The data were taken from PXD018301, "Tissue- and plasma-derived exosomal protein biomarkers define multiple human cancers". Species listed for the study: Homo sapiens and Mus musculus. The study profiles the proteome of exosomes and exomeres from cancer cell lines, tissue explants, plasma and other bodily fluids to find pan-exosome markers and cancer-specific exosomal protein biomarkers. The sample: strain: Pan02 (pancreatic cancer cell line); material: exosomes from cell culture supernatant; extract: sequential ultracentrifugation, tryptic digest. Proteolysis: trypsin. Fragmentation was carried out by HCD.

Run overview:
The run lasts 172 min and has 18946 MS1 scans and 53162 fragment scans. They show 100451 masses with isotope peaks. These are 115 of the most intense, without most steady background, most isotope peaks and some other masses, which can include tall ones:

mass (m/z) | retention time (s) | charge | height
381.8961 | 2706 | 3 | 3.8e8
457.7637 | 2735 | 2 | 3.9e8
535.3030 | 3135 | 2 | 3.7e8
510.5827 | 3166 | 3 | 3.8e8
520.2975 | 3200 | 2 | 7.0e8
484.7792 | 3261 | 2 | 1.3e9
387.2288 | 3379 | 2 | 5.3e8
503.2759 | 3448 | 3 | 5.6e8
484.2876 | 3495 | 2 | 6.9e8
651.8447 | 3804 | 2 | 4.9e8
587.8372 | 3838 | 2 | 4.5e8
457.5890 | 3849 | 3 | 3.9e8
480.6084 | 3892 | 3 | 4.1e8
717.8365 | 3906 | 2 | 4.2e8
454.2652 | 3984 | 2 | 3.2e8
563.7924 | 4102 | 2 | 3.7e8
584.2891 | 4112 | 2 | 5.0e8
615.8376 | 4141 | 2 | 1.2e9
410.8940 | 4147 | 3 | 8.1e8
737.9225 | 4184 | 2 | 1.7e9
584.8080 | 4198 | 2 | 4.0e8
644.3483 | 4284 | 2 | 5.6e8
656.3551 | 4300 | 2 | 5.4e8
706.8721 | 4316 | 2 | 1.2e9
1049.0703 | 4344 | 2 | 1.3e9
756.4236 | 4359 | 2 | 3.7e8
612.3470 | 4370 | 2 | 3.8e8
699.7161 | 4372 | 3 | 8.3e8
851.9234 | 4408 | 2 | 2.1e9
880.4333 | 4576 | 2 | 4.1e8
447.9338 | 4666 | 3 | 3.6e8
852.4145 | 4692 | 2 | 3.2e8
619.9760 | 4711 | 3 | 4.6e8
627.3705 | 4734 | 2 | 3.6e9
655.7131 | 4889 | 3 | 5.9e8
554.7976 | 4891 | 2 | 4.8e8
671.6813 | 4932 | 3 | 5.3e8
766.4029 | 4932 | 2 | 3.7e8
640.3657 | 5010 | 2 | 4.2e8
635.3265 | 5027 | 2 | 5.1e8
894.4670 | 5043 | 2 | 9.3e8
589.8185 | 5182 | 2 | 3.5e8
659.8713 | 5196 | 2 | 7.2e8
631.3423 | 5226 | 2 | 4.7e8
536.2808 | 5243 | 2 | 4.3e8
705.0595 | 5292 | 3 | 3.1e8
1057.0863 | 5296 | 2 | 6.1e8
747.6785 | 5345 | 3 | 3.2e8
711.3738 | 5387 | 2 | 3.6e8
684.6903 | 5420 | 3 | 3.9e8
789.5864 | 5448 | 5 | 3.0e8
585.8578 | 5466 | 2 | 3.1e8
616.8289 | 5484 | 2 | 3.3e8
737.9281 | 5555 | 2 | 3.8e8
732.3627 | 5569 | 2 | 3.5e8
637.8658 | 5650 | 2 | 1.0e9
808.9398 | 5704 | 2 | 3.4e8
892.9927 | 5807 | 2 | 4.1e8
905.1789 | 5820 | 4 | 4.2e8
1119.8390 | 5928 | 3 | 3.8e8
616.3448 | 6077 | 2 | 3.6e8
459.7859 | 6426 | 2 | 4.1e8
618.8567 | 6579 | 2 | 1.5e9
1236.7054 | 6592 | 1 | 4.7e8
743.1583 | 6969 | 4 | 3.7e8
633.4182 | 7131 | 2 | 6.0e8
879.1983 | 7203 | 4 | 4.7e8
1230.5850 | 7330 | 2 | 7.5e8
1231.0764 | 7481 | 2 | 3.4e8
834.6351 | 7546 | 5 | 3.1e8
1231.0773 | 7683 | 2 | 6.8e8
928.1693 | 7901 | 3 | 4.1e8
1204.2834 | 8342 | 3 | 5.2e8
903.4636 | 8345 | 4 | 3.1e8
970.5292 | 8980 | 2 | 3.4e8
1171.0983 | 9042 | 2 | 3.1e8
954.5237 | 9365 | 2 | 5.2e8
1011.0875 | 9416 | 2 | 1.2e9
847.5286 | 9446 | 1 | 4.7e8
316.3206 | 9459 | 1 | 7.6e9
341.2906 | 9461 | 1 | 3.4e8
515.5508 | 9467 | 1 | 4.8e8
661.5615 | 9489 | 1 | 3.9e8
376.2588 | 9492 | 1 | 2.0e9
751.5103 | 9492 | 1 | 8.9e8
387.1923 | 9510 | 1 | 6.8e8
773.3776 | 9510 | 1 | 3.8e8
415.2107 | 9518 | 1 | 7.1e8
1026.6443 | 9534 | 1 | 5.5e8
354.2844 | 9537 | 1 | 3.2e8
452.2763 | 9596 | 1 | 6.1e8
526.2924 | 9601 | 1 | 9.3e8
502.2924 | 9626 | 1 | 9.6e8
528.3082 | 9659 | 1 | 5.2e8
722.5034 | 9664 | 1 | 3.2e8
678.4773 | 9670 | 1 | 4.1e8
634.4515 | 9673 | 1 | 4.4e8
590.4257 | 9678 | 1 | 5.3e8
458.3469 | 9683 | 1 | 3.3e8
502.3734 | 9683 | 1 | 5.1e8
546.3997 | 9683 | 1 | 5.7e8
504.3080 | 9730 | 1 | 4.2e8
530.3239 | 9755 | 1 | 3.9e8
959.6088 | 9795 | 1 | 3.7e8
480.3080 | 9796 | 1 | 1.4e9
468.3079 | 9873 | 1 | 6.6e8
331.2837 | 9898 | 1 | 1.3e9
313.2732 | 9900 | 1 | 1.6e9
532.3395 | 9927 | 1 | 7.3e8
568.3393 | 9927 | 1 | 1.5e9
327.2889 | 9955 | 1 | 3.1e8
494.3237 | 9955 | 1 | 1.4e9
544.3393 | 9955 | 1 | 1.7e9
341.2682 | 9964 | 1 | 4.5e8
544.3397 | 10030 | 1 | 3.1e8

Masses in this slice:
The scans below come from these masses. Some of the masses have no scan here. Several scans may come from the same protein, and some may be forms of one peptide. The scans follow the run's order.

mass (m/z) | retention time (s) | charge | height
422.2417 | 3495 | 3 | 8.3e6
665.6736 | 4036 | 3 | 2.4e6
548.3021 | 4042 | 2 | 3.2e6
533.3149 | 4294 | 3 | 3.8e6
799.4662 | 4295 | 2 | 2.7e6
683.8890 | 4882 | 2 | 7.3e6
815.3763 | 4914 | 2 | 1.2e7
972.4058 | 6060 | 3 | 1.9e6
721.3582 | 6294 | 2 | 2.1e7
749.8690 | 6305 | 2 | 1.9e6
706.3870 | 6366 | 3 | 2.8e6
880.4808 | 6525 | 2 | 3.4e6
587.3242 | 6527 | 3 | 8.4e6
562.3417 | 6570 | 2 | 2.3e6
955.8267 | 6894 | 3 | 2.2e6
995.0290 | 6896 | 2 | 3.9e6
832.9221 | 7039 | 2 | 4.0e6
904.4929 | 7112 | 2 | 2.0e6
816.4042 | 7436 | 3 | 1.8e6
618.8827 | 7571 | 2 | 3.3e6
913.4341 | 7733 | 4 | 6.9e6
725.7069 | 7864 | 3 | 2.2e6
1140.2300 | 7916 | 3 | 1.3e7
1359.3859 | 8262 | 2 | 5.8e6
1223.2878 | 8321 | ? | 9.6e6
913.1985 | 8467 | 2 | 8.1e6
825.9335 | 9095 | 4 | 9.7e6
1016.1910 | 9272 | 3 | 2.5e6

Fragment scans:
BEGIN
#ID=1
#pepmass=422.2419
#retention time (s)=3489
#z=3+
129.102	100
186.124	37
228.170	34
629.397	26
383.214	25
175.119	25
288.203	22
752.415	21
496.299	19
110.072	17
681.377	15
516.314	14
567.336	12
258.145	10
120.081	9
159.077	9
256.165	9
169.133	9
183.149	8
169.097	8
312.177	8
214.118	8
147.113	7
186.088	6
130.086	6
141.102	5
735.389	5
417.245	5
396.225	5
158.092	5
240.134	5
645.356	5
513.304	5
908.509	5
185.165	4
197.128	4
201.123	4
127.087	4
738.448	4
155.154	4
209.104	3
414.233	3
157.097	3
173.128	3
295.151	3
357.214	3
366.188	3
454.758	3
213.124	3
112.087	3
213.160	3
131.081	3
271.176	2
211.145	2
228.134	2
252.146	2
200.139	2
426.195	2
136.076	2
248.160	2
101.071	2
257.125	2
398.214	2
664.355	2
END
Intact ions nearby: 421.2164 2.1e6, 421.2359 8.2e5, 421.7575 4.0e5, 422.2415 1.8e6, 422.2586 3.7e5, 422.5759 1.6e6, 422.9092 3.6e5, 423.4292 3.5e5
Ion assignments:
147.113,y1 +K
752.415,y6
908.509,y8 +GV
454.758,y8++
228.170,b2 +KV
357.214,b3 +E
414.233,b4 +G
513.304,b5 +V
129.102,y1-H2O
130.086,y1-NH3
735.389,y6-NH3
211.145,b2-NH3
396.225,b4-H2O
112.087,R-NH3 immonium
136.076,Y immonium
Candidate: KVEGVYTNARK
Confidence: fairly confident

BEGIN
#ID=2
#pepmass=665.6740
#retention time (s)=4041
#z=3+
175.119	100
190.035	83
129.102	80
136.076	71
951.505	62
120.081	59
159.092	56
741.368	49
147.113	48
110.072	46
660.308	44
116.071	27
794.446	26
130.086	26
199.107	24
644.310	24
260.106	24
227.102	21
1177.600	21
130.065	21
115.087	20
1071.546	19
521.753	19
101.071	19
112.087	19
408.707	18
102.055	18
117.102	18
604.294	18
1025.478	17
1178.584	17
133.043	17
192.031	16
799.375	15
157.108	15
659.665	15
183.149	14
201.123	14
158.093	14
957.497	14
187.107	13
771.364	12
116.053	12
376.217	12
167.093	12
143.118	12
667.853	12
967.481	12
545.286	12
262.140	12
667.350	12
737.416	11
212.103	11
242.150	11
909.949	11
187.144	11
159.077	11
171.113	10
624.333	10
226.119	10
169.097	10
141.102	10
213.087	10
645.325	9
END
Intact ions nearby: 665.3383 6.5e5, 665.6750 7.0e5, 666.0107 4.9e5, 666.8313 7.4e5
Ion assignments:
175.119,y1 +R
644.310,y5
741.368,y6 +P
951.505,y8 +PL
1177.600,y10 +PE
667.350,y11++ +R
545.286,b4
660.308,b5 +D
408.707,b6++ +R
521.753,b8++ +PE
909.949,b15++
157.108,y1-H2O
158.093,y1-NH3
799.375,b6-NH3
1025.478,b8-NH3
102.055,E immonium
112.087,R-NH3 immonium
159.092,W immonium
667.853,y11++ iso1
Candidate: RTTWDRPEPLPPGWER via the M+2 peak
Confidence: fairly confident

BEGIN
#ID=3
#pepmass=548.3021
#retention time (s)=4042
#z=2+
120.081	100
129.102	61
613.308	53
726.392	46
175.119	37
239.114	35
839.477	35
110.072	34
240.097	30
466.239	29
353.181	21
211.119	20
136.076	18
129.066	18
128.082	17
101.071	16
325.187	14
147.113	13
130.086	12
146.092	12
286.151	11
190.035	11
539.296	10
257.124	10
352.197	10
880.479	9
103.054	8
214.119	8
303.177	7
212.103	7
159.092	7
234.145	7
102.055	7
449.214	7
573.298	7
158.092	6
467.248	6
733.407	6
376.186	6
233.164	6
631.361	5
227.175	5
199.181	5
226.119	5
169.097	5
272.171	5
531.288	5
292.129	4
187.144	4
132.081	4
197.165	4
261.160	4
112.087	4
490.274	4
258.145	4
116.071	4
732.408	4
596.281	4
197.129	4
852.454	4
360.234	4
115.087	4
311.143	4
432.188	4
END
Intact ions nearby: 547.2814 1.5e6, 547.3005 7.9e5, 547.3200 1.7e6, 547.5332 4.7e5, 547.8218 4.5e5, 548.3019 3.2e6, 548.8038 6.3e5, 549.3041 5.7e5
Ion assignments:
175.119,y1 +R
303.177,y2 +Q
466.239,y3 +Y
613.308,y4 +F
726.392,y5 +L
839.477,y6 +I
257.124,b2 +QQ
158.092,y1-NH3
286.151,y2-NH3
449.214,y3-NH3
596.281,y4-NH3
239.114,b2-H2O
240.097,b2-NH3
352.197,b3-H2O
353.181,b3-NH3
101.071,a1
539.296,precursor-H2O++
199.181,internal IL-CO
227.175,internal IL
233.164,internal LF-CO
261.160,internal LF
292.129,internal YQ
112.087,R-NH3 immonium
120.081,F immonium
136.076,Y immonium
Candidate: QQILFYQR
Confidence: confident

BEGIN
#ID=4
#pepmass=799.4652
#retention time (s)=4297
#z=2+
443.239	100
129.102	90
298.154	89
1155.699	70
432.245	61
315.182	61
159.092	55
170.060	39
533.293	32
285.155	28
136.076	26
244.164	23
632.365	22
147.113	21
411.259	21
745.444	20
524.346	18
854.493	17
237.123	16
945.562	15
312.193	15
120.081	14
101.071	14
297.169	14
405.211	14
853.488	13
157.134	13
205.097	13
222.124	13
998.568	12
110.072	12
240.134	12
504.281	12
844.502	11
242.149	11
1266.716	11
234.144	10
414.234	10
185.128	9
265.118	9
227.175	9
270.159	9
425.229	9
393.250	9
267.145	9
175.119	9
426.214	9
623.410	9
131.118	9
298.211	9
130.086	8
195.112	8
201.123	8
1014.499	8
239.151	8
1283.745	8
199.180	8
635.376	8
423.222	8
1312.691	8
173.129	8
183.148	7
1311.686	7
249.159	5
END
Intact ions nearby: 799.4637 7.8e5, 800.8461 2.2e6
Ion assignments:
147.113,y1 +K
234.144,y2 +S
432.245,y4 +PT
533.293,y5 +T
632.365,y6 +V
745.444,y7 +I
945.562,y9 +TV
1155.699,y11 +PL
1283.745,y12 +Q
315.182,b2 +WK
443.239,b3 +Q
853.488,b7
129.102,y1-H2O
130.086,y1-NH3
414.234,y4-H2O
297.169,b2-H2O
298.154,b2-NH3
425.229,b3-H2O
426.214,b3-NH3
173.129,internal TV-CO
201.123,internal TV
312.193,internal PLT
411.259,internal PLTV
524.346,internal PLTVI
623.410,internal PLTVIV
101.071,Q immonium
159.092,W immonium
Candidate: WKQPLTVIVTPTSK
Confidence: confident

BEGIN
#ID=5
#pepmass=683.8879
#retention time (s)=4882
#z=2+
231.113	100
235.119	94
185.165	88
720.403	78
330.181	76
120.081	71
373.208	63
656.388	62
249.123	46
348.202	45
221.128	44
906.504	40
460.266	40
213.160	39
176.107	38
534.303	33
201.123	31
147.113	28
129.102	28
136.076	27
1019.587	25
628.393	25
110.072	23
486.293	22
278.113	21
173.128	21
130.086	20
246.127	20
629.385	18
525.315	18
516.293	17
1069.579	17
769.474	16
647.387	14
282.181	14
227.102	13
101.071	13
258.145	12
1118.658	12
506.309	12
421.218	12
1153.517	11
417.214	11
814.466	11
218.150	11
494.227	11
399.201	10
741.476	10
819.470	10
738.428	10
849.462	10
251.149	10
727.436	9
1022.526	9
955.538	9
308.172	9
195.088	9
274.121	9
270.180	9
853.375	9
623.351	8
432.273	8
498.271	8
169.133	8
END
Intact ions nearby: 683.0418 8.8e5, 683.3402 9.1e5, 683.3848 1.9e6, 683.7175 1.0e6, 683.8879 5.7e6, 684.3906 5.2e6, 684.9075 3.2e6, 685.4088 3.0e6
Ion assignments:
147.113,y1 +K
373.208,y3 +PE
486.293,y4 +L
623.351,y5 +H
720.403,y6 +P
819.470,y7 +V
906.504,y8 +S
1019.587,y9 +I
1118.658,y10 +V
249.123,b2 +FT
129.102,y1-H2O
130.086,y1-NH3
258.145,y2-H2O
231.113,b2-H2O
330.181,b3-H2O
221.128,a2
173.128,internal TV-CO
185.165,internal VI-CO
201.123,internal TV
213.160,internal VI
227.102,internal PE
235.119,internal PH
251.149,internal HL
348.202,internal PHL
421.218,internal SVPH
110.072,H immonium
120.081,F immonium
Candidate: FTVISVPHLPEK
Confidence: confident
Looks chimeric with: RFGVPVIADGGIQNVGHIAK, charge 3, m/z 683.38; its peaks: y2 218.150, b4 460.266, y5 525.315, b6 656.388, y7 738.428, b7 769.474, b9 955.538, b11 1069.579

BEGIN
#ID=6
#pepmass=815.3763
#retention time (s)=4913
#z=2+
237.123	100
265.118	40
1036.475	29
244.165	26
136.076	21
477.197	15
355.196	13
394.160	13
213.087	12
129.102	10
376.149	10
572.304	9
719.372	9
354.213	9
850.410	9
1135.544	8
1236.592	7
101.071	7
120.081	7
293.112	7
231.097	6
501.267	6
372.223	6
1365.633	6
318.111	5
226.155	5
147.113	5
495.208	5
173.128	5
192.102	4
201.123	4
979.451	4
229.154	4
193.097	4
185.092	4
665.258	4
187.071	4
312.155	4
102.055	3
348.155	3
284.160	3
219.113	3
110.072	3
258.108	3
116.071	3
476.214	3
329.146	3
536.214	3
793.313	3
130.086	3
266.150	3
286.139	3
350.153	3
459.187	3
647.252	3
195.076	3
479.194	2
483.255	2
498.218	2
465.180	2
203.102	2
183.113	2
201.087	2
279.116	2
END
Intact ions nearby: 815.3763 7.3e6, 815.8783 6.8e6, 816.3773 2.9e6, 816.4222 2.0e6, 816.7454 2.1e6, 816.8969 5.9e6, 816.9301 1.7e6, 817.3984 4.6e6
Ion assignments:
147.113,y1 +K
244.165,y2 +P
372.223,y3 +Q
501.267,y4 +E
572.304,y5 +A
719.372,y6 +F
850.410,y7 +M
979.451,y8 +E
1036.475,y9 +G
1135.544,y10 +V
1236.592,y11 +T
1365.633,y12 +E
265.118,b2 +TY
394.160,b3 +E
495.208,b4 +T
129.102,y1-H2O
130.086,y1-NH3
226.155,y2-H2O
354.213,y3-H2O
355.196,y3-NH3
483.255,y4-H2O
376.149,b3-H2O
477.197,b4-H2O
237.123,a2
173.128,internal TV-CO
183.113,internal TV-H2O
187.071,internal GE
201.087,internal AE
201.123,internal TV
203.102,internal ET-CO
213.087,internal ET-H2O
219.113,internal FA
231.097,internal ET
258.108,internal EQ
279.116,internal MF
286.139,internal VGE
293.112,internal YE
318.111,internal GEM
329.146,internal AEQ
348.155,internal FAE
350.153,internal MFA
465.180,internal GEMF
476.214,internal FAEQ
479.194,internal EMFA
101.071,Q immonium
102.055,E immonium
120.081,F immonium
136.076,Y immonium
Candidate: TYETVGEMFAEQPK
Confidence: confident

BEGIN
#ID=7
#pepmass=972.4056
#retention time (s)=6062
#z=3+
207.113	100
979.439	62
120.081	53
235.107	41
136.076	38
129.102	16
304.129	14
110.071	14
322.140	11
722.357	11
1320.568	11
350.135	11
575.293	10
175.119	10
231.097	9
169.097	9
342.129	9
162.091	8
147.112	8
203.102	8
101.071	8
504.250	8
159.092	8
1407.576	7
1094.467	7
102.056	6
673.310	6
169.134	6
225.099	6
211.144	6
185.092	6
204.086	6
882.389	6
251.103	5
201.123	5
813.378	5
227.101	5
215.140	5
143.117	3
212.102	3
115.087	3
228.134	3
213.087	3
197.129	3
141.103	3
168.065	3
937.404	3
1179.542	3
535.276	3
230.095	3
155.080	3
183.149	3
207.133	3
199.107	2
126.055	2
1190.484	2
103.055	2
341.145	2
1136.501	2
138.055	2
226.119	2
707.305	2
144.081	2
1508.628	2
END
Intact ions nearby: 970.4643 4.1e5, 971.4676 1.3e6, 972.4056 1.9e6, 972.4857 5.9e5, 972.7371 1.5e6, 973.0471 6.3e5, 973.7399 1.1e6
Ion assignments:
175.119,y1 +R
504.250,y4 +SQN
575.293,y5 +A
722.357,y6 +F
882.389,y7 +C(+57.02)
979.439,y8 +P
1094.467,y9 +D
1320.568,y11 +PE
235.107,b2 +SF
322.140,b3 +S
1407.576,b11
304.129,b3-H2O
207.113,a2
185.092,internal SP
199.107,internal PE-CO
213.087,internal DP
225.099,internal SH
227.101,internal PE
251.103,internal YS
342.129,internal PED
350.135,internal SFD
101.071,Q immonium
102.056,E immonium
110.071,H immonium
120.081,F immonium
136.076,Y immonium
159.092,W immonium
Candidate: SFSFDYSYWSHTSPEDPC(+57.02)FASQNR
Confidence: confident

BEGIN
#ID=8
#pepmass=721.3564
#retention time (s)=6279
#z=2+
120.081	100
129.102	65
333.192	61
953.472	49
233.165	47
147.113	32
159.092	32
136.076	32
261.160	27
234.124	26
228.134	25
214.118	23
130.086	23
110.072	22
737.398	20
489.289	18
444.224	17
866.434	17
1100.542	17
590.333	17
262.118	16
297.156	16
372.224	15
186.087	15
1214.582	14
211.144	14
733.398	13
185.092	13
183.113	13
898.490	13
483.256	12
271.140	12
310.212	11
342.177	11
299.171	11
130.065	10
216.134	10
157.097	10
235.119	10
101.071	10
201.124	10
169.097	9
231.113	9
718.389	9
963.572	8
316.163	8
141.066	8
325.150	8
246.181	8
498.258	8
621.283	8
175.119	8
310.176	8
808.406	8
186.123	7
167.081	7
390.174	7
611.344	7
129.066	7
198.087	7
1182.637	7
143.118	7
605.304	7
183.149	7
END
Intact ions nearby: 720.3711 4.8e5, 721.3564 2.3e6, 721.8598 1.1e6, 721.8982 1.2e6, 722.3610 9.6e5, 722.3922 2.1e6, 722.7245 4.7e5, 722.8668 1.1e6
Ion assignments:
147.113,y1 +K
333.192,y2 +W
590.333,y5 +TGV
737.398,y6 +F
866.434,y7 +E
953.472,y8 +S
1100.542,y9 +F
1214.582,y10 +N
129.066,b2 +AG
228.134,b3 +V
342.177,b4 +N
129.102,y1-H2O
130.086,y1-NH3
316.163,y2-NH3
325.150,b4-NH3
101.071,a2
157.097,internal GV
186.123,internal VN-CO
214.118,internal VN
234.124,internal NF-CO
262.118,internal NF
271.140,internal GVN
444.224,internal TGVW
120.081,F immonium
159.092,W immonium
Candidate: AGVNFSEFTGVWK
Confidence: confident

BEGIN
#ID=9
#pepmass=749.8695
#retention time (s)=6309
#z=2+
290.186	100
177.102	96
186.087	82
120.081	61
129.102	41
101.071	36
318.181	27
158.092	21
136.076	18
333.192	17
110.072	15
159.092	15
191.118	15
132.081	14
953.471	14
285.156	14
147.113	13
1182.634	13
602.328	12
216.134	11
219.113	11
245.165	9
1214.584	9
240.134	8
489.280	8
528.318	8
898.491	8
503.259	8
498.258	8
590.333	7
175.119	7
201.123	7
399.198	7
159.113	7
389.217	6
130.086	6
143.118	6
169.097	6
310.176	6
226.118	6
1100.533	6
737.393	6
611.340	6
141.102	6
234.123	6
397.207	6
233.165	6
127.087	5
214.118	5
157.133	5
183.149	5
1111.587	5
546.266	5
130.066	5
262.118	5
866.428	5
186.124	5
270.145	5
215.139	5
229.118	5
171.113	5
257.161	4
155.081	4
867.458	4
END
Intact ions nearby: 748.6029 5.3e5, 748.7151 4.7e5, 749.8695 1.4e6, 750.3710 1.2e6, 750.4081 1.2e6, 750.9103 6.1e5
Against scan 8, the neutral mass is about 57.03 Da heavier. Shared peaks include that scan's y1, y2, y5, y6, y8, y9 and y10. Shifted by that mass: scan 8's b2 to 186.087, b3 to 285.156, b4 to 399.198.
Ion assignments:
147.113,y1 +K
333.192,y2 +W
489.280,y4 +GV
590.333,y5 +T
737.393,y6 +F
953.471,y8 +SE
1100.533,y9 +F
1214.584,y10 +N
186.087,b2 +(+57.02)-AG
285.156,b3 +V
399.198,b4 +N
546.266,b5 +F
129.102,y1-H2O
130.086,y1-NH3
101.071,a1
158.092,a2
257.161,a3
120.081,F immonium
159.092,W immonium
Candidate: (+57.02)-AGVNFSEFTGVWK
Confidence: leaning

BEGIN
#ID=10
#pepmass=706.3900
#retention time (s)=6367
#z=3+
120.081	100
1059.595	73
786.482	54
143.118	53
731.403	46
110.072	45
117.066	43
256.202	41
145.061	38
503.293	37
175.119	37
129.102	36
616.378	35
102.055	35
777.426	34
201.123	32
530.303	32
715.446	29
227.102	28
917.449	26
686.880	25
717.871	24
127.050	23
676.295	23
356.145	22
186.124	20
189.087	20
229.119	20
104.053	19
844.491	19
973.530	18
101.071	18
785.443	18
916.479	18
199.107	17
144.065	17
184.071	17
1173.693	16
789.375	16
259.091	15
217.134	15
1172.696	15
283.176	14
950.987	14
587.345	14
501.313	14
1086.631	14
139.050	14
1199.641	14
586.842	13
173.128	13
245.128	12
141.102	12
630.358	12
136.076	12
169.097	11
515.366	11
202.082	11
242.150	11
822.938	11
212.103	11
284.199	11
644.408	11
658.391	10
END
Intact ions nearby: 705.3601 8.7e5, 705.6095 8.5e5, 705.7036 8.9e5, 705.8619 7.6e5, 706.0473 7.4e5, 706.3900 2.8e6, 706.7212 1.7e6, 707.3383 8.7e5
Ion assignments:
515.366,y4
644.408,y5 +E
715.446,y6 +A
786.482,y7 +A
1086.631,y10 +SNV
676.295,b6
789.375,b7 +L
129.102,y1-H2O
101.071,Q immonium
102.055,E immonium
104.053,M immonium
Candidate: KMDDSVLQLSNVAAELVRK via the M+1 peak
Confidence: fairly confident

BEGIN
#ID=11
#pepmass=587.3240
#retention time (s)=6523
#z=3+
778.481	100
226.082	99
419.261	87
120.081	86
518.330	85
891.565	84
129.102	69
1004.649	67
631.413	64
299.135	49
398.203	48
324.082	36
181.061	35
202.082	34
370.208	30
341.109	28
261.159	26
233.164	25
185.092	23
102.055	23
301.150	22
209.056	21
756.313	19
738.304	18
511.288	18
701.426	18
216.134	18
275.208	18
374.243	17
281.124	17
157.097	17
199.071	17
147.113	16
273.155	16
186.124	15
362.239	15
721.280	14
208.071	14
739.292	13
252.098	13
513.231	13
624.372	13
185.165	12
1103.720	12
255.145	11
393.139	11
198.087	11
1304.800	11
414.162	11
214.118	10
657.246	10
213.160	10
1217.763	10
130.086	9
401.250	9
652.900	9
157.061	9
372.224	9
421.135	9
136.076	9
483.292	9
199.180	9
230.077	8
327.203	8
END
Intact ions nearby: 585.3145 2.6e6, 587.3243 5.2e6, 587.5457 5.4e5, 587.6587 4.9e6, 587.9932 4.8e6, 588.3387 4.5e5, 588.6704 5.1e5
Ion assignments:
147.113,y1 +K
275.208,y2 +K
362.239,y3 +S
419.261,y4 +G
518.330,y5 +V
631.413,y6 +L
778.481,y7 +F
891.565,y8 +L
1004.649,y9 +L
1103.720,y10 +V
1217.763,y11 +N
1304.800,y12 +S
652.900,y12++
701.426,y13++ +P
657.246,b6
756.313,b7 +V
129.102,y1-H2O
130.086,y1-NH3
401.250,y4-H2O
226.082,b2-H2O
341.109,b3-H2O
738.304,b7-H2O
739.292,b7-NH3
102.055,a1
157.097,internal VG
185.092,internal PS
185.165,internal VL-CO
186.124,internal NV-CO
202.082,internal SN
213.160,internal VL
214.118,internal NV
216.134,internal SK
230.077,internal ND
233.164,internal LF-CO
255.145,internal GSK-H2O
261.159,internal LF
273.155,internal GSK
281.124,internal PSN-H2O
299.135,internal PSN
301.150,internal SNV
327.203,internal NVL
372.224,internal VGSK
374.243,internal LLF
398.203,internal PSNV
414.162,internal NDPS
511.288,internal PSNVL
624.372,internal PSNVLL
120.081,F immonium
Candidate: ENDPSNVLLFLVGSKK
Confidence: confident

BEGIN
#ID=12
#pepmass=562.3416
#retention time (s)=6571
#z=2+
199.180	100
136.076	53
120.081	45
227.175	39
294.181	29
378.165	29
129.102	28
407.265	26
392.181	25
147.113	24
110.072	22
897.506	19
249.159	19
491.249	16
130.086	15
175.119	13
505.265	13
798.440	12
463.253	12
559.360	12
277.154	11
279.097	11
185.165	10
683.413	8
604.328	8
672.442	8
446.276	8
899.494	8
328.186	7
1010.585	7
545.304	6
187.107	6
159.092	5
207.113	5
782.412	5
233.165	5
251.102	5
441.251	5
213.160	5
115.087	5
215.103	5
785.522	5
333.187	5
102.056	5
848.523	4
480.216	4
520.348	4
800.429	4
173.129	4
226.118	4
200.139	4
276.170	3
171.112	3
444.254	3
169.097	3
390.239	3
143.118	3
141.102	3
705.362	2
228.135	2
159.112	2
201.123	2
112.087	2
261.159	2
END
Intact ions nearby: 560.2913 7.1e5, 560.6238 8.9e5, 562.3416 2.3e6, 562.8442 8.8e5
Ion assignments:
147.113,y1 +K
294.181,y2 +F
407.265,y3 +L
520.348,y4 +I
683.413,y5 +Y
798.440,y6 +D
897.506,y7 +V
1010.585,y8 +L
227.175,b2 +IL
604.328,b5 +VDY
129.102,y1-H2O
130.086,y1-NH3
276.170,y2-H2O
277.154,y2-NH3
390.239,y3-NH3
199.180,a2
185.165,internal LV-CO
187.107,internal VD-CO
213.160,internal LV
215.103,internal VD
233.165,internal LF-CO
251.102,internal DY-CO
261.159,internal LF
279.097,internal DY
328.186,internal LVD
378.165,internal VDY
392.181,internal DYI
491.249,internal LVDY
505.265,internal DYIL
120.081,F immonium
136.076,Y immonium
Candidate: ILVDYILFK
Confidence: confident

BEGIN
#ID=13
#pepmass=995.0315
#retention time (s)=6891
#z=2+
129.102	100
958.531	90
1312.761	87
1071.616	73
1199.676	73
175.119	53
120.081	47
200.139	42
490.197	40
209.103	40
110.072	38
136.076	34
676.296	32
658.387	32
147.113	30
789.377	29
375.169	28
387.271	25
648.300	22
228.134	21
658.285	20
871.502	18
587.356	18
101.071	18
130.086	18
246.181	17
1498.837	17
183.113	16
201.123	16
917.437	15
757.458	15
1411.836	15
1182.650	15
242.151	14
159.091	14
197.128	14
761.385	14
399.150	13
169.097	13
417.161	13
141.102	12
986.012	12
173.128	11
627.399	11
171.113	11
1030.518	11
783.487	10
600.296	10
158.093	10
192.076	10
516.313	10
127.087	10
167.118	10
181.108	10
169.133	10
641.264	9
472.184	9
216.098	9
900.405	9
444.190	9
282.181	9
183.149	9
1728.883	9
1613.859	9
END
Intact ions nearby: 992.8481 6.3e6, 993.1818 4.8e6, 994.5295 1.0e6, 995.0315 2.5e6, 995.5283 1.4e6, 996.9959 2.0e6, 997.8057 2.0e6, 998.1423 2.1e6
Ion assignments:
175.119,y1 +R
387.271,y3 +LV
516.313,y4 +E
587.356,y5 +A
658.387,y6 +A
757.458,y7 +V
871.502,y8 +N
958.531,y9 +S
1071.616,y10 +L
1199.676,y11 +Q
1312.761,y12 +L
1411.836,y13 +V
1498.837,y14 +S
1613.859,y15 +D
375.169,b3 +KMD
490.197,b4 +D
676.296,b6 +SV
789.377,b7 +L
917.437,b8 +Q
1030.518,b9 +L
158.093,y1-NH3
1182.650,y11-NH3
472.184,b4-H2O
658.285,b6-H2O
900.405,b8-NH3
648.300,a6
761.385,a7
986.012,precursor-NH3++
171.113,internal VA
173.128,internal LS-CO
183.113,internal LS-H2O
201.123,internal LS
242.151,internal LQ
417.161,internal DDSV
101.071,Q immonium
Candidate: KMDDSVLQLSNVAAELVR via the M+1 peak
Confidence: confident

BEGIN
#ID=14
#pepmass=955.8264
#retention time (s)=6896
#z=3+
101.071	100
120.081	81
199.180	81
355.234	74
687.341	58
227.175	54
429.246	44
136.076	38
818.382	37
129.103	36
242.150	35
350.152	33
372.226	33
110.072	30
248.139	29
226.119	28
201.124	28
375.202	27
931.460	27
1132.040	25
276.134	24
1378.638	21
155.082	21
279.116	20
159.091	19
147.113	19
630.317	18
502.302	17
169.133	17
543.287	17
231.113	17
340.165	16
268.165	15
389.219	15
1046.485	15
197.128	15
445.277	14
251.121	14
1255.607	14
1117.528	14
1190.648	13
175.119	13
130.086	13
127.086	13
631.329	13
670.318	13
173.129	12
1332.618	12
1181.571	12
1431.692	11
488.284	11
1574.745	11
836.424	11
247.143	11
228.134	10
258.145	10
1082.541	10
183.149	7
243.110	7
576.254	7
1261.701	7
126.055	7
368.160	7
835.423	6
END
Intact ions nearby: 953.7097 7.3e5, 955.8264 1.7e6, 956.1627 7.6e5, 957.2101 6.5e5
Ion assignments:
147.113,y1 +K
372.226,y3 +PQ
429.246,y4 +G
543.287,y5 +N
630.317,y6 +S
687.341,y7 +G
818.382,y8 +M
931.460,y9 +L
1046.485,y10 +D
1117.528,y11 +A
1378.638,y14 +GGF
1574.745,y16 +PV
1132.040,y22++
1181.571,y23++ +V
227.175,b2 +LL
355.234,b3 +Q
502.302,b4 +F
129.103,y1-H2O
130.086,y1-NH3
258.145,y2-NH3
670.318,y7-NH3
835.423,y17-H2O++
199.180,a2
127.086,internal GP-CO
155.082,internal GP
169.133,internal PV-CO
173.129,internal VT-CO
197.128,internal PV
201.124,internal VT
226.119,internal PQ
242.150,internal LQ
247.143,internal FV
248.139,internal QF-CO
276.134,internal QF
375.202,internal QFV
389.219,internal LQF
488.284,internal LQFV
101.071,Q immonium
120.081,F immonium
Candidate: LLQFVTGTC(+57.02)RLPVGGFADLMGSNGPQK via the M+2 peak
Confidence: confident

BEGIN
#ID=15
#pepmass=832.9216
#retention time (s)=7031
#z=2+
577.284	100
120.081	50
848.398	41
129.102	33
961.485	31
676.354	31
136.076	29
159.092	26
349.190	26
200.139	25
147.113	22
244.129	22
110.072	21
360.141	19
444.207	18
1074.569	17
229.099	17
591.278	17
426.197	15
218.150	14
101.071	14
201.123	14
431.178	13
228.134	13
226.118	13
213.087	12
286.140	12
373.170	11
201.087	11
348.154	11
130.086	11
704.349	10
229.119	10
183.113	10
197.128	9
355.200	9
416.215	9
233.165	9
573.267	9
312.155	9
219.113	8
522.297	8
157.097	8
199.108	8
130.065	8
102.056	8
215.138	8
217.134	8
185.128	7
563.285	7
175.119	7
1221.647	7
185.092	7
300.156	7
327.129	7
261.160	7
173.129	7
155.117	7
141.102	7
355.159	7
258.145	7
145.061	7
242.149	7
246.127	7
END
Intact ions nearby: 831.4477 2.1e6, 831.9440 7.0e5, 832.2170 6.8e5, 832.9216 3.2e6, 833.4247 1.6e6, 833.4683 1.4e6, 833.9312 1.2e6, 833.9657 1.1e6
Ion assignments:
147.113,y1 +K
218.150,y2 +A
349.190,y3 +M
577.284,y5 +PM
676.354,y6 +V
848.398,y8 +GD
961.485,y9 +L
1074.569,y10 +I
1221.647,y11 +F
145.061,b2 +SG
244.129,b3 +V
373.170,b4 +E
444.207,b5 +A
591.278,b6 +F
129.102,y1-H2O
130.086,y1-NH3
200.139,y2-H2O
201.123,y2-NH3
226.118,b3-H2O
355.159,b4-H2O
426.197,b5-H2O
573.267,b6-H2O
416.215,a5
563.285,a6
157.097,internal GV
197.128,internal VP
201.087,internal EA
219.113,internal AF
229.099,internal PM
229.119,internal VE
233.165,internal FI-CO
261.160,internal FI
286.140,internal GVE
300.156,internal VEA
312.155,internal DVP
348.154,internal EAF
360.141,internal PMM
431.178,internal PMMA
102.056,E immonium
120.081,F immonium
Candidate: SGVEAFILGDVPMMAK
Confidence: confident

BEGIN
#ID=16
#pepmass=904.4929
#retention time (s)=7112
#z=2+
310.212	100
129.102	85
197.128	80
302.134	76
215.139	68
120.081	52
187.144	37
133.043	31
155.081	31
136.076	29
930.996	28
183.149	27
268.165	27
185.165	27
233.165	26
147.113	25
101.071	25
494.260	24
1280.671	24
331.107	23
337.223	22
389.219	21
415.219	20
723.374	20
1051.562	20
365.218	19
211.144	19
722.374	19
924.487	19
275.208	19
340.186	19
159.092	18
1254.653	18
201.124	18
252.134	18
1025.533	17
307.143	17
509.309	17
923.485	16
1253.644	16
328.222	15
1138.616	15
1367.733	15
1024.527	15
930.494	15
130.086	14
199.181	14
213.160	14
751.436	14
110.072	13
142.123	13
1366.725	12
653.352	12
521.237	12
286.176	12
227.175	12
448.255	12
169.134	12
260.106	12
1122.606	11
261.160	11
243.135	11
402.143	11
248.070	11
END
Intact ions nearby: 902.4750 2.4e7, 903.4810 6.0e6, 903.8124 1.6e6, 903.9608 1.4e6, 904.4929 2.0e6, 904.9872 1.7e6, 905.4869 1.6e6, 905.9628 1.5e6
Ion assignments:
147.113,y1 +K
653.352,y5
1051.562,y9
1122.606,y10 +A
1280.671,y12 +GT
302.134,b3 +SDV
415.219,b4 +L
129.102,y1-H2O
130.086,y1-NH3
1024.527,b11-H2O
136.076,Y immonium
1025.533,b11-H2O iso1
Candidate: SDVLLGTAGLDIYETLK
Confidence: fairly confident

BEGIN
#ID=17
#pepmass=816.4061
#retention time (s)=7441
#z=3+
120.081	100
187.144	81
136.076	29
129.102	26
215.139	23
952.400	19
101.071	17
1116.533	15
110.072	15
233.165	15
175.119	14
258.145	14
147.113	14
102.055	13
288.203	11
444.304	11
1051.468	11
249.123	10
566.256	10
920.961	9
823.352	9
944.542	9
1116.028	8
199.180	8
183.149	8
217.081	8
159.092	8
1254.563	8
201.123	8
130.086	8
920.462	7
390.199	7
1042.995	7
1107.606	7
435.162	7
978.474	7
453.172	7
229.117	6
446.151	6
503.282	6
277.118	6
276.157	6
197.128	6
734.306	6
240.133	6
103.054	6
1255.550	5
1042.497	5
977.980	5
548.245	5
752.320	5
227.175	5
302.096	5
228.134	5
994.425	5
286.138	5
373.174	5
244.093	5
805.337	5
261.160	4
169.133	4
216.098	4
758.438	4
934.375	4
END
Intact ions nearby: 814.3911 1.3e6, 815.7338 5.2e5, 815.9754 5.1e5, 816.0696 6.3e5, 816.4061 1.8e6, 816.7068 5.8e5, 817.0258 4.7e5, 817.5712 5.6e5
Ion assignments:
175.119,y1 +R
444.304,y3 +LR
920.462,y15++
977.980,y16++ +D
1042.497,y17++ +E
1116.028,y18++ +F
215.139,b2 +TL
197.128,b2-H2O
187.144,a2
101.071,Q immonium
102.055,E immonium
120.081,F immonium
920.961,y15++ iso1
978.474,y16++ iso1
1042.995,y17++ iso1
1116.533,y18++ iso1
Candidate: TLFEDSFQQIMSFSPQDLRR via the M+2 peak
Confidence: fairly confident

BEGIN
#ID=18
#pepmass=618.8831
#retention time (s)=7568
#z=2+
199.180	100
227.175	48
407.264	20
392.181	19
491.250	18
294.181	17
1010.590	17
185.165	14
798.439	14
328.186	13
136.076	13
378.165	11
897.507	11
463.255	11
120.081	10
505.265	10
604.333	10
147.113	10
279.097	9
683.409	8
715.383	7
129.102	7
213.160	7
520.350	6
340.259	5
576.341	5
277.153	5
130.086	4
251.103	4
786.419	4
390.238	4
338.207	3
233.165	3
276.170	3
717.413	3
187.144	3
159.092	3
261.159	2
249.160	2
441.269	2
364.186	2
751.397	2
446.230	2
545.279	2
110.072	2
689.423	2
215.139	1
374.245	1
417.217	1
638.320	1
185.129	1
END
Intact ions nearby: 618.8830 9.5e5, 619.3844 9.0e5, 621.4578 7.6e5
Compared with scan 12, this peptide measures about 113.08 Da heavier. Shared peaks include scan 12's y1, y2, y3, y4, y5, y6, y7 and y8. Moved by the same mass: scan 12's b5 to 717.413 (b6 here).
Ion assignments:
147.113,y1 +K
294.181,y2 +F
407.264,y3 +L
520.350,y4 +I
683.409,y5 +Y
798.439,y6 +D
897.507,y7 +V
1010.590,y8 +L
227.175,b2 +LI
340.259,b3 +L
717.413,b6 +VDY
129.102,y1-H2O
130.086,y1-NH3
276.170,y2-H2O
277.153,y2-NH3
390.238,y3-NH3
199.180,a2
689.423,a6
185.165,internal LV-CO
213.160,internal LV
233.165,internal LF-CO
251.103,internal DY-CO
261.159,internal LF
279.097,internal DY
328.186,internal LVD
374.245,internal ILF
378.165,internal VDY
392.181,internal DYI
441.269,internal ILVD
491.250,internal LVDY
505.265,internal DYIL
120.081,F immonium
136.076,Y immonium
Candidate: LILVDYILFK
Confidence: confident

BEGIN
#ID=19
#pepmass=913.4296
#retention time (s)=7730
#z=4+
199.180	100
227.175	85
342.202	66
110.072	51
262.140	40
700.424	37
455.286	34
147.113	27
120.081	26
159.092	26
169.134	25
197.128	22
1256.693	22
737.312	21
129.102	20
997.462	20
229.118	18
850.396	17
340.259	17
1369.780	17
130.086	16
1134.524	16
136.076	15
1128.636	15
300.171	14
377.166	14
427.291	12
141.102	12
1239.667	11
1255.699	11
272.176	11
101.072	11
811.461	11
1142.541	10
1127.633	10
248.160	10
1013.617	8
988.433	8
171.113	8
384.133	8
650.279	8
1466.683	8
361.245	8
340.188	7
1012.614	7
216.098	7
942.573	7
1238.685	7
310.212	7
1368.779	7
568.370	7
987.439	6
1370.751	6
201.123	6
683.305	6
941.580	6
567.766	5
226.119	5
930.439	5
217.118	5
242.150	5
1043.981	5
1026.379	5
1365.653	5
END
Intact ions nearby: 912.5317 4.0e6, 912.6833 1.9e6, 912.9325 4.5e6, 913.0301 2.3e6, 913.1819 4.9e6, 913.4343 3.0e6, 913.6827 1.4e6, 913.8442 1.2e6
Ion assignments:
147.113,y1 +K
262.140,y2 +D
377.166,y3 +D
650.279,y5 +C(+57.02)L
737.312,y6 +S
850.396,y7 +L
997.462,y8 +F
1134.524,y9 +H
567.766,y9++
1466.683,y12 +GFQ
987.439,y16++
1043.981,y17++ +L
227.175,b2 +LI
340.259,b3 +L
1365.653,b11
129.102,y1-H2O
130.086,y1-NH3
199.180,a2
169.134,internal PV-CO
197.128,internal PV
201.123,internal LS
216.098,internal SQ
229.118,internal LD
272.176,internal LW-CO
300.171,internal LW
310.212,internal PVL
384.133,internal MDH
101.072,Q immonium
110.072,H immonium
120.081,F immonium
136.076,Y immonium
159.092,W immonium
Candidate: LILWMDHMTSHPVLSQYEGFQHFLSC(+57.02)LDDK via the M+3 peak
Confidence: fairly confident

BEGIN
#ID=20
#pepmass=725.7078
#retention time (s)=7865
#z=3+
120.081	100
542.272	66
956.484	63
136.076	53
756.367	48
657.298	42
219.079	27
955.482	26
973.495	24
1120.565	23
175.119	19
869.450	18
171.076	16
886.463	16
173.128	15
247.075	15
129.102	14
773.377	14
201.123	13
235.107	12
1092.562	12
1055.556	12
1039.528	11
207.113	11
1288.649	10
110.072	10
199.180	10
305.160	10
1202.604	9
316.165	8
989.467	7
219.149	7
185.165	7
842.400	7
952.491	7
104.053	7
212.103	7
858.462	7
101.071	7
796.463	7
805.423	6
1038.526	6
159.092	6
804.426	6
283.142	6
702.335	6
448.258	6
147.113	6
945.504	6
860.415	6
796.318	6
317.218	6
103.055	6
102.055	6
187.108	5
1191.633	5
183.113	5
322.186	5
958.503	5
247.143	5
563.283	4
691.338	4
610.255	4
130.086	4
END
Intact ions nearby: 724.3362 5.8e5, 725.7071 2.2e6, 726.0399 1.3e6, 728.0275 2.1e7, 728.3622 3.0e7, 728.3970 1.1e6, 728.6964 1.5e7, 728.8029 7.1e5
Ion assignments:
175.119,y1 +R
322.186,y2 +F
542.272,y4 +GY
657.298,y5 +D
756.367,y6 +V
869.450,y7 +L
956.484,y8 +S
1055.556,y9 +V
201.123,b2 +LS
702.335,b6
773.377,b7 +A
886.463,b8 +L
973.495,b9 +S
1120.565,b10 +F
305.160,y2-NH3
1038.526,y9-NH3
183.113,b2-H2O
955.482,b9-H2O
1288.649,b12-H2O
173.128,a2
858.462,a8
945.504,a9
1092.562,a10
187.108,internal VS
207.113,internal SF-CO
219.149,internal FV-CO
235.107,internal SF
247.143,internal FV
102.055,E immonium
120.081,F immonium
136.076,Y immonium
Candidate: LSSREEALSFVSLVDGYFR
Confidence: confident

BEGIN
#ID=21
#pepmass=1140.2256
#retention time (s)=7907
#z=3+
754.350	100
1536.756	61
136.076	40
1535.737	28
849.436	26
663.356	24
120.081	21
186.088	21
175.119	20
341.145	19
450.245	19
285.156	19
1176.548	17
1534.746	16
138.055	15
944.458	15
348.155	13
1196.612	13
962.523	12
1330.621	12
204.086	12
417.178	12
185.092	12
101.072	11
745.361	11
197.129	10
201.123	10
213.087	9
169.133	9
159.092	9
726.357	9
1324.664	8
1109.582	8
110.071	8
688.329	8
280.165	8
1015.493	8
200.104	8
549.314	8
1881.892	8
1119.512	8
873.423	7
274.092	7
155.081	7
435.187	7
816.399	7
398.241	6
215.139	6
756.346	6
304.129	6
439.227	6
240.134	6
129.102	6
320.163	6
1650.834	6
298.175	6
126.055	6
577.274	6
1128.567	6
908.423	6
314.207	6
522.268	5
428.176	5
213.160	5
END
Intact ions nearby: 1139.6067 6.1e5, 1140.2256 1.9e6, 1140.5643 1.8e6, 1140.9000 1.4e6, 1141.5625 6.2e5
Ion assignments:
175.119,y1 +R
450.245,y3 +FQ
549.314,y4 +V
663.356,y5 +N
849.436,y6 +W
962.523,y7 +L
1109.582,y8 +F
1196.612,y9 +S
1324.664,y10 +Q
1536.756,y12 +PD
1535.737,y30++
186.088,b2 +(+43.01)-AA
200.104,internal AAG
240.134,internal PAA
341.145,internal PDQ
428.176,internal PDQS
439.227,internal PAAGAA
688.329,internal PDQSFL
101.072,Q immonium
120.081,F immonium
136.076,Y immonium
159.092,W immonium
Candidate: (+43.01)-AAYSYRPGPGGGPGPAAGAALPDQSFLWNVFQR
Confidence: doubtful

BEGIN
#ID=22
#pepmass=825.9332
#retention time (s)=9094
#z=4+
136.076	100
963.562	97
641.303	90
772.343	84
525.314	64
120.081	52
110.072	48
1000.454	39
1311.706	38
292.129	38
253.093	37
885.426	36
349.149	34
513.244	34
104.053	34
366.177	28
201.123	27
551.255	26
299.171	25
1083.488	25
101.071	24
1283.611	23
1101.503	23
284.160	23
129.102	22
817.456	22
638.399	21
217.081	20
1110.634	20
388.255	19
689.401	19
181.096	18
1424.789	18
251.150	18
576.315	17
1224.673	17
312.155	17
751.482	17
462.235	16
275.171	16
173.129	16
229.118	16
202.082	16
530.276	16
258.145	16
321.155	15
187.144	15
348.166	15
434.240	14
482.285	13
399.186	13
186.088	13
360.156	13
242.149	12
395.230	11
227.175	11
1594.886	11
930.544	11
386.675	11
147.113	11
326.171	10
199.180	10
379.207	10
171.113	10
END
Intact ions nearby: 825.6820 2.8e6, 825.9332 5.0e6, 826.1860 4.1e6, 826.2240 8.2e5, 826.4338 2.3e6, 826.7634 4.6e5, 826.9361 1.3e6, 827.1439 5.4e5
Ion assignments:
147.113,y1 +K
275.171,y2 +Q
388.255,y3 +L
525.314,y4 +H
638.399,y5 +I
751.482,y6 +I
963.562,y8 +PD
482.285,y8++
1110.634,y9 +F
1224.673,y10 +N
1311.706,y11 +S
1424.789,y12 +L
1594.886,y14 +GL
253.093,b2 +HD
366.177,b3 +L
513.244,b4 +F
641.303,b5 +Q
321.155,b5++
772.343,b6 +M
386.675,b6++
885.426,b7 +L
1000.454,b8 +D
1101.503,b9 +T
551.255,b9++
129.102,y1-H2O
258.145,y2-NH3
348.166,b3-H2O
1083.488,b9-H2O
1283.611,b11-H2O
171.113,internal GL
173.129,internal LS-CO
186.088,internal QG
199.180,internal LL-CO
201.123,internal LS
202.082,internal SN
217.081,internal DT
227.175,internal LL
229.118,internal DL
242.149,internal LQ
251.150,internal IH
292.129,internal YQ
299.171,internal QGL
326.171,internal PDI
349.149,internal YQG
360.156,internal MLD
379.207,internal HLQ
462.235,internal LYQG
576.315,internal PDIIH
689.401,internal PDIIHL
101.071,Q immonium
104.053,M immonium
110.072,H immonium
120.081,F immonium
136.076,Y immonium
Candidate: HDLFQMLDTLSLYQGLLSNFPDIIHLQK via the M+1 peak
Confidence: confident

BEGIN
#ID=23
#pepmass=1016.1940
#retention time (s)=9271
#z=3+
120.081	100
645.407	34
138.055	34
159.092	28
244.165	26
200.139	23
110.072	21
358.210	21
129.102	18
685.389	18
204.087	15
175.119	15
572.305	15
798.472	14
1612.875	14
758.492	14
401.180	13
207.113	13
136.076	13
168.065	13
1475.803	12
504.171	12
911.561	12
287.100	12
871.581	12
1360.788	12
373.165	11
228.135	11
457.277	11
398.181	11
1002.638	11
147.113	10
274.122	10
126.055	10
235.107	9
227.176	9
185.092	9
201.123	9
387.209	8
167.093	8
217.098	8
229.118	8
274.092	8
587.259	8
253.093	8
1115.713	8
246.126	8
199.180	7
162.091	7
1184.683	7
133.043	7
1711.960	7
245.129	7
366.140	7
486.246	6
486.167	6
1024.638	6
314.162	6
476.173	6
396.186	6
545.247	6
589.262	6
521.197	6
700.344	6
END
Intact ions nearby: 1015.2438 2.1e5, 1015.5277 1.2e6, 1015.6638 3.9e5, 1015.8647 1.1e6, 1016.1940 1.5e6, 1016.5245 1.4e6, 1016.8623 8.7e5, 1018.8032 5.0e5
Ion assignments:
175.119,y1 +R
645.407,y5
758.492,y6 +L
871.581,y7 +L
1115.713,y9 +LM
1360.788,y12 +GGM
1475.803,y13 +D
1612.875,y14 +H
1711.960,y15 +V
235.107,b2 +FS
521.197,b5 +DGN
217.098,b2-H2O
504.171,b5-NH3
207.113,a2
287.100,internal DGN
401.180,internal DVW
587.259,internal DVWW
110.072,H immonium
120.081,F immonium
159.092,W immonium
Candidate: FSDGNIDVWWIVHDGGMLMLLPFLLR via the M+2 peak
Confidence: fairly confident

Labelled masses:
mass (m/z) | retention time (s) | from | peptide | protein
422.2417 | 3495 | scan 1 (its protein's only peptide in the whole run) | KVEGVYTNARK | USP45 (rests on one peptide)
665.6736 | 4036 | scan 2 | RTTWDRPEPLPPGWER via the M+2 peak | Itch
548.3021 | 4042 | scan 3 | QQILFYQR | Snx33
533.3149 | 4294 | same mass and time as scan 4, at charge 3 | WKQPLTVIVTPTSK | Itch
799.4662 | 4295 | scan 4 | WKQPLTVIVTPTSK | Itch
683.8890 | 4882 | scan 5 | FTVISVPHLPEK | Snx33
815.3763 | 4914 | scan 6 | TYETVGEMFAEQPK | Snx33
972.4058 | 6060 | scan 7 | SFSFDYSYWSHTSPEDPC(+57.02)FASQNR | Kif1b
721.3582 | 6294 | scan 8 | AGVNFSEFTGVWK | Pdcd6
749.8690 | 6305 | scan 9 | (+57.02)-AGVNFSEFTGVWK (uncertain) | Pdcd6, if the peptide is right
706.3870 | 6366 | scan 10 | KMDDSVLQLSNVAAELVRK via the M+1 peak | Snx33
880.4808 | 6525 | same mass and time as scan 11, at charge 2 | ENDPSNVLLFLVGSKK | Rab34
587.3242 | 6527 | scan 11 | ENDPSNVLLFLVGSKK | Rab34
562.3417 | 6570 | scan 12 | ILVDYILFK | SERPINA10
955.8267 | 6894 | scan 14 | LLQFVTGTC(+57.02)RLPVGGFADLMGSNGPQK via the M+2 peak | Itch
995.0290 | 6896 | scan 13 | KMDDSVLQLSNVAAELVR via the M+1 peak | Snx33
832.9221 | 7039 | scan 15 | SGVEAFILGDVPMMAK | Snx33
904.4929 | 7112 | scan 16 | SDVLLGTAGLDIYETLK | Itch
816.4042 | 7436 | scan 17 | TLFEDSFQQIMSFSPQDLRR via the M+2 peak | Itch
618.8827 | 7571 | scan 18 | LILVDYILFK | SERPINA10
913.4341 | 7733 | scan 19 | LILWMDHMTSHPVLSQYEGFQHFLSC(+57.02)LDDK via the M+3 peak | Snx33
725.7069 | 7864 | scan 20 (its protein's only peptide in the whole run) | LSSREEALSFVSLVDGYFR | Jak1 (rests on one peptide)
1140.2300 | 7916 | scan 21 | (+43.01)-AAYSYRPGPGGGPGPAAGAALPDQSFLWNVFQR (only a guess) | Pdcd6, if the peptide is right
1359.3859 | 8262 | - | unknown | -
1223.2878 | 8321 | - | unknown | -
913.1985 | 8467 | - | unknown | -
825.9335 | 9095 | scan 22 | HDLFQMLDTLSLYQGLLSNFPDIIHLQK via the M+1 peak | Snx33
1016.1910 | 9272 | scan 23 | FSDGNIDVWWIVHDGGMLMLLPFLLR via the M+2 peak | Slc12a7

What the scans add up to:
- Scans 2, 4, 14, 16 and 17: 5 peptides of E3 ubiquitin-protein ligase Itchy (Itch, Q8C863). These scans cover residues 65-78, 91-107, 312-327, 517-536 and 788-814 of its 864 residues.
- Scans 3, 5, 6, 10, 13, 15, 19 and 22: 8 peptides of Sorting nexin-33 (Snx33, Q4VAA7). These scans cover residues 192-207, 281-292, 310-339, 387-405, 449-490 and 552-559 of its 574 residues.
- Scans 12 and 18: 2 peptides of Protein Z-dependent protease inhibitor (SERPINA10, Q9UK55, Homo sapiens). These scans cover residues 230-239 of its 444 residues.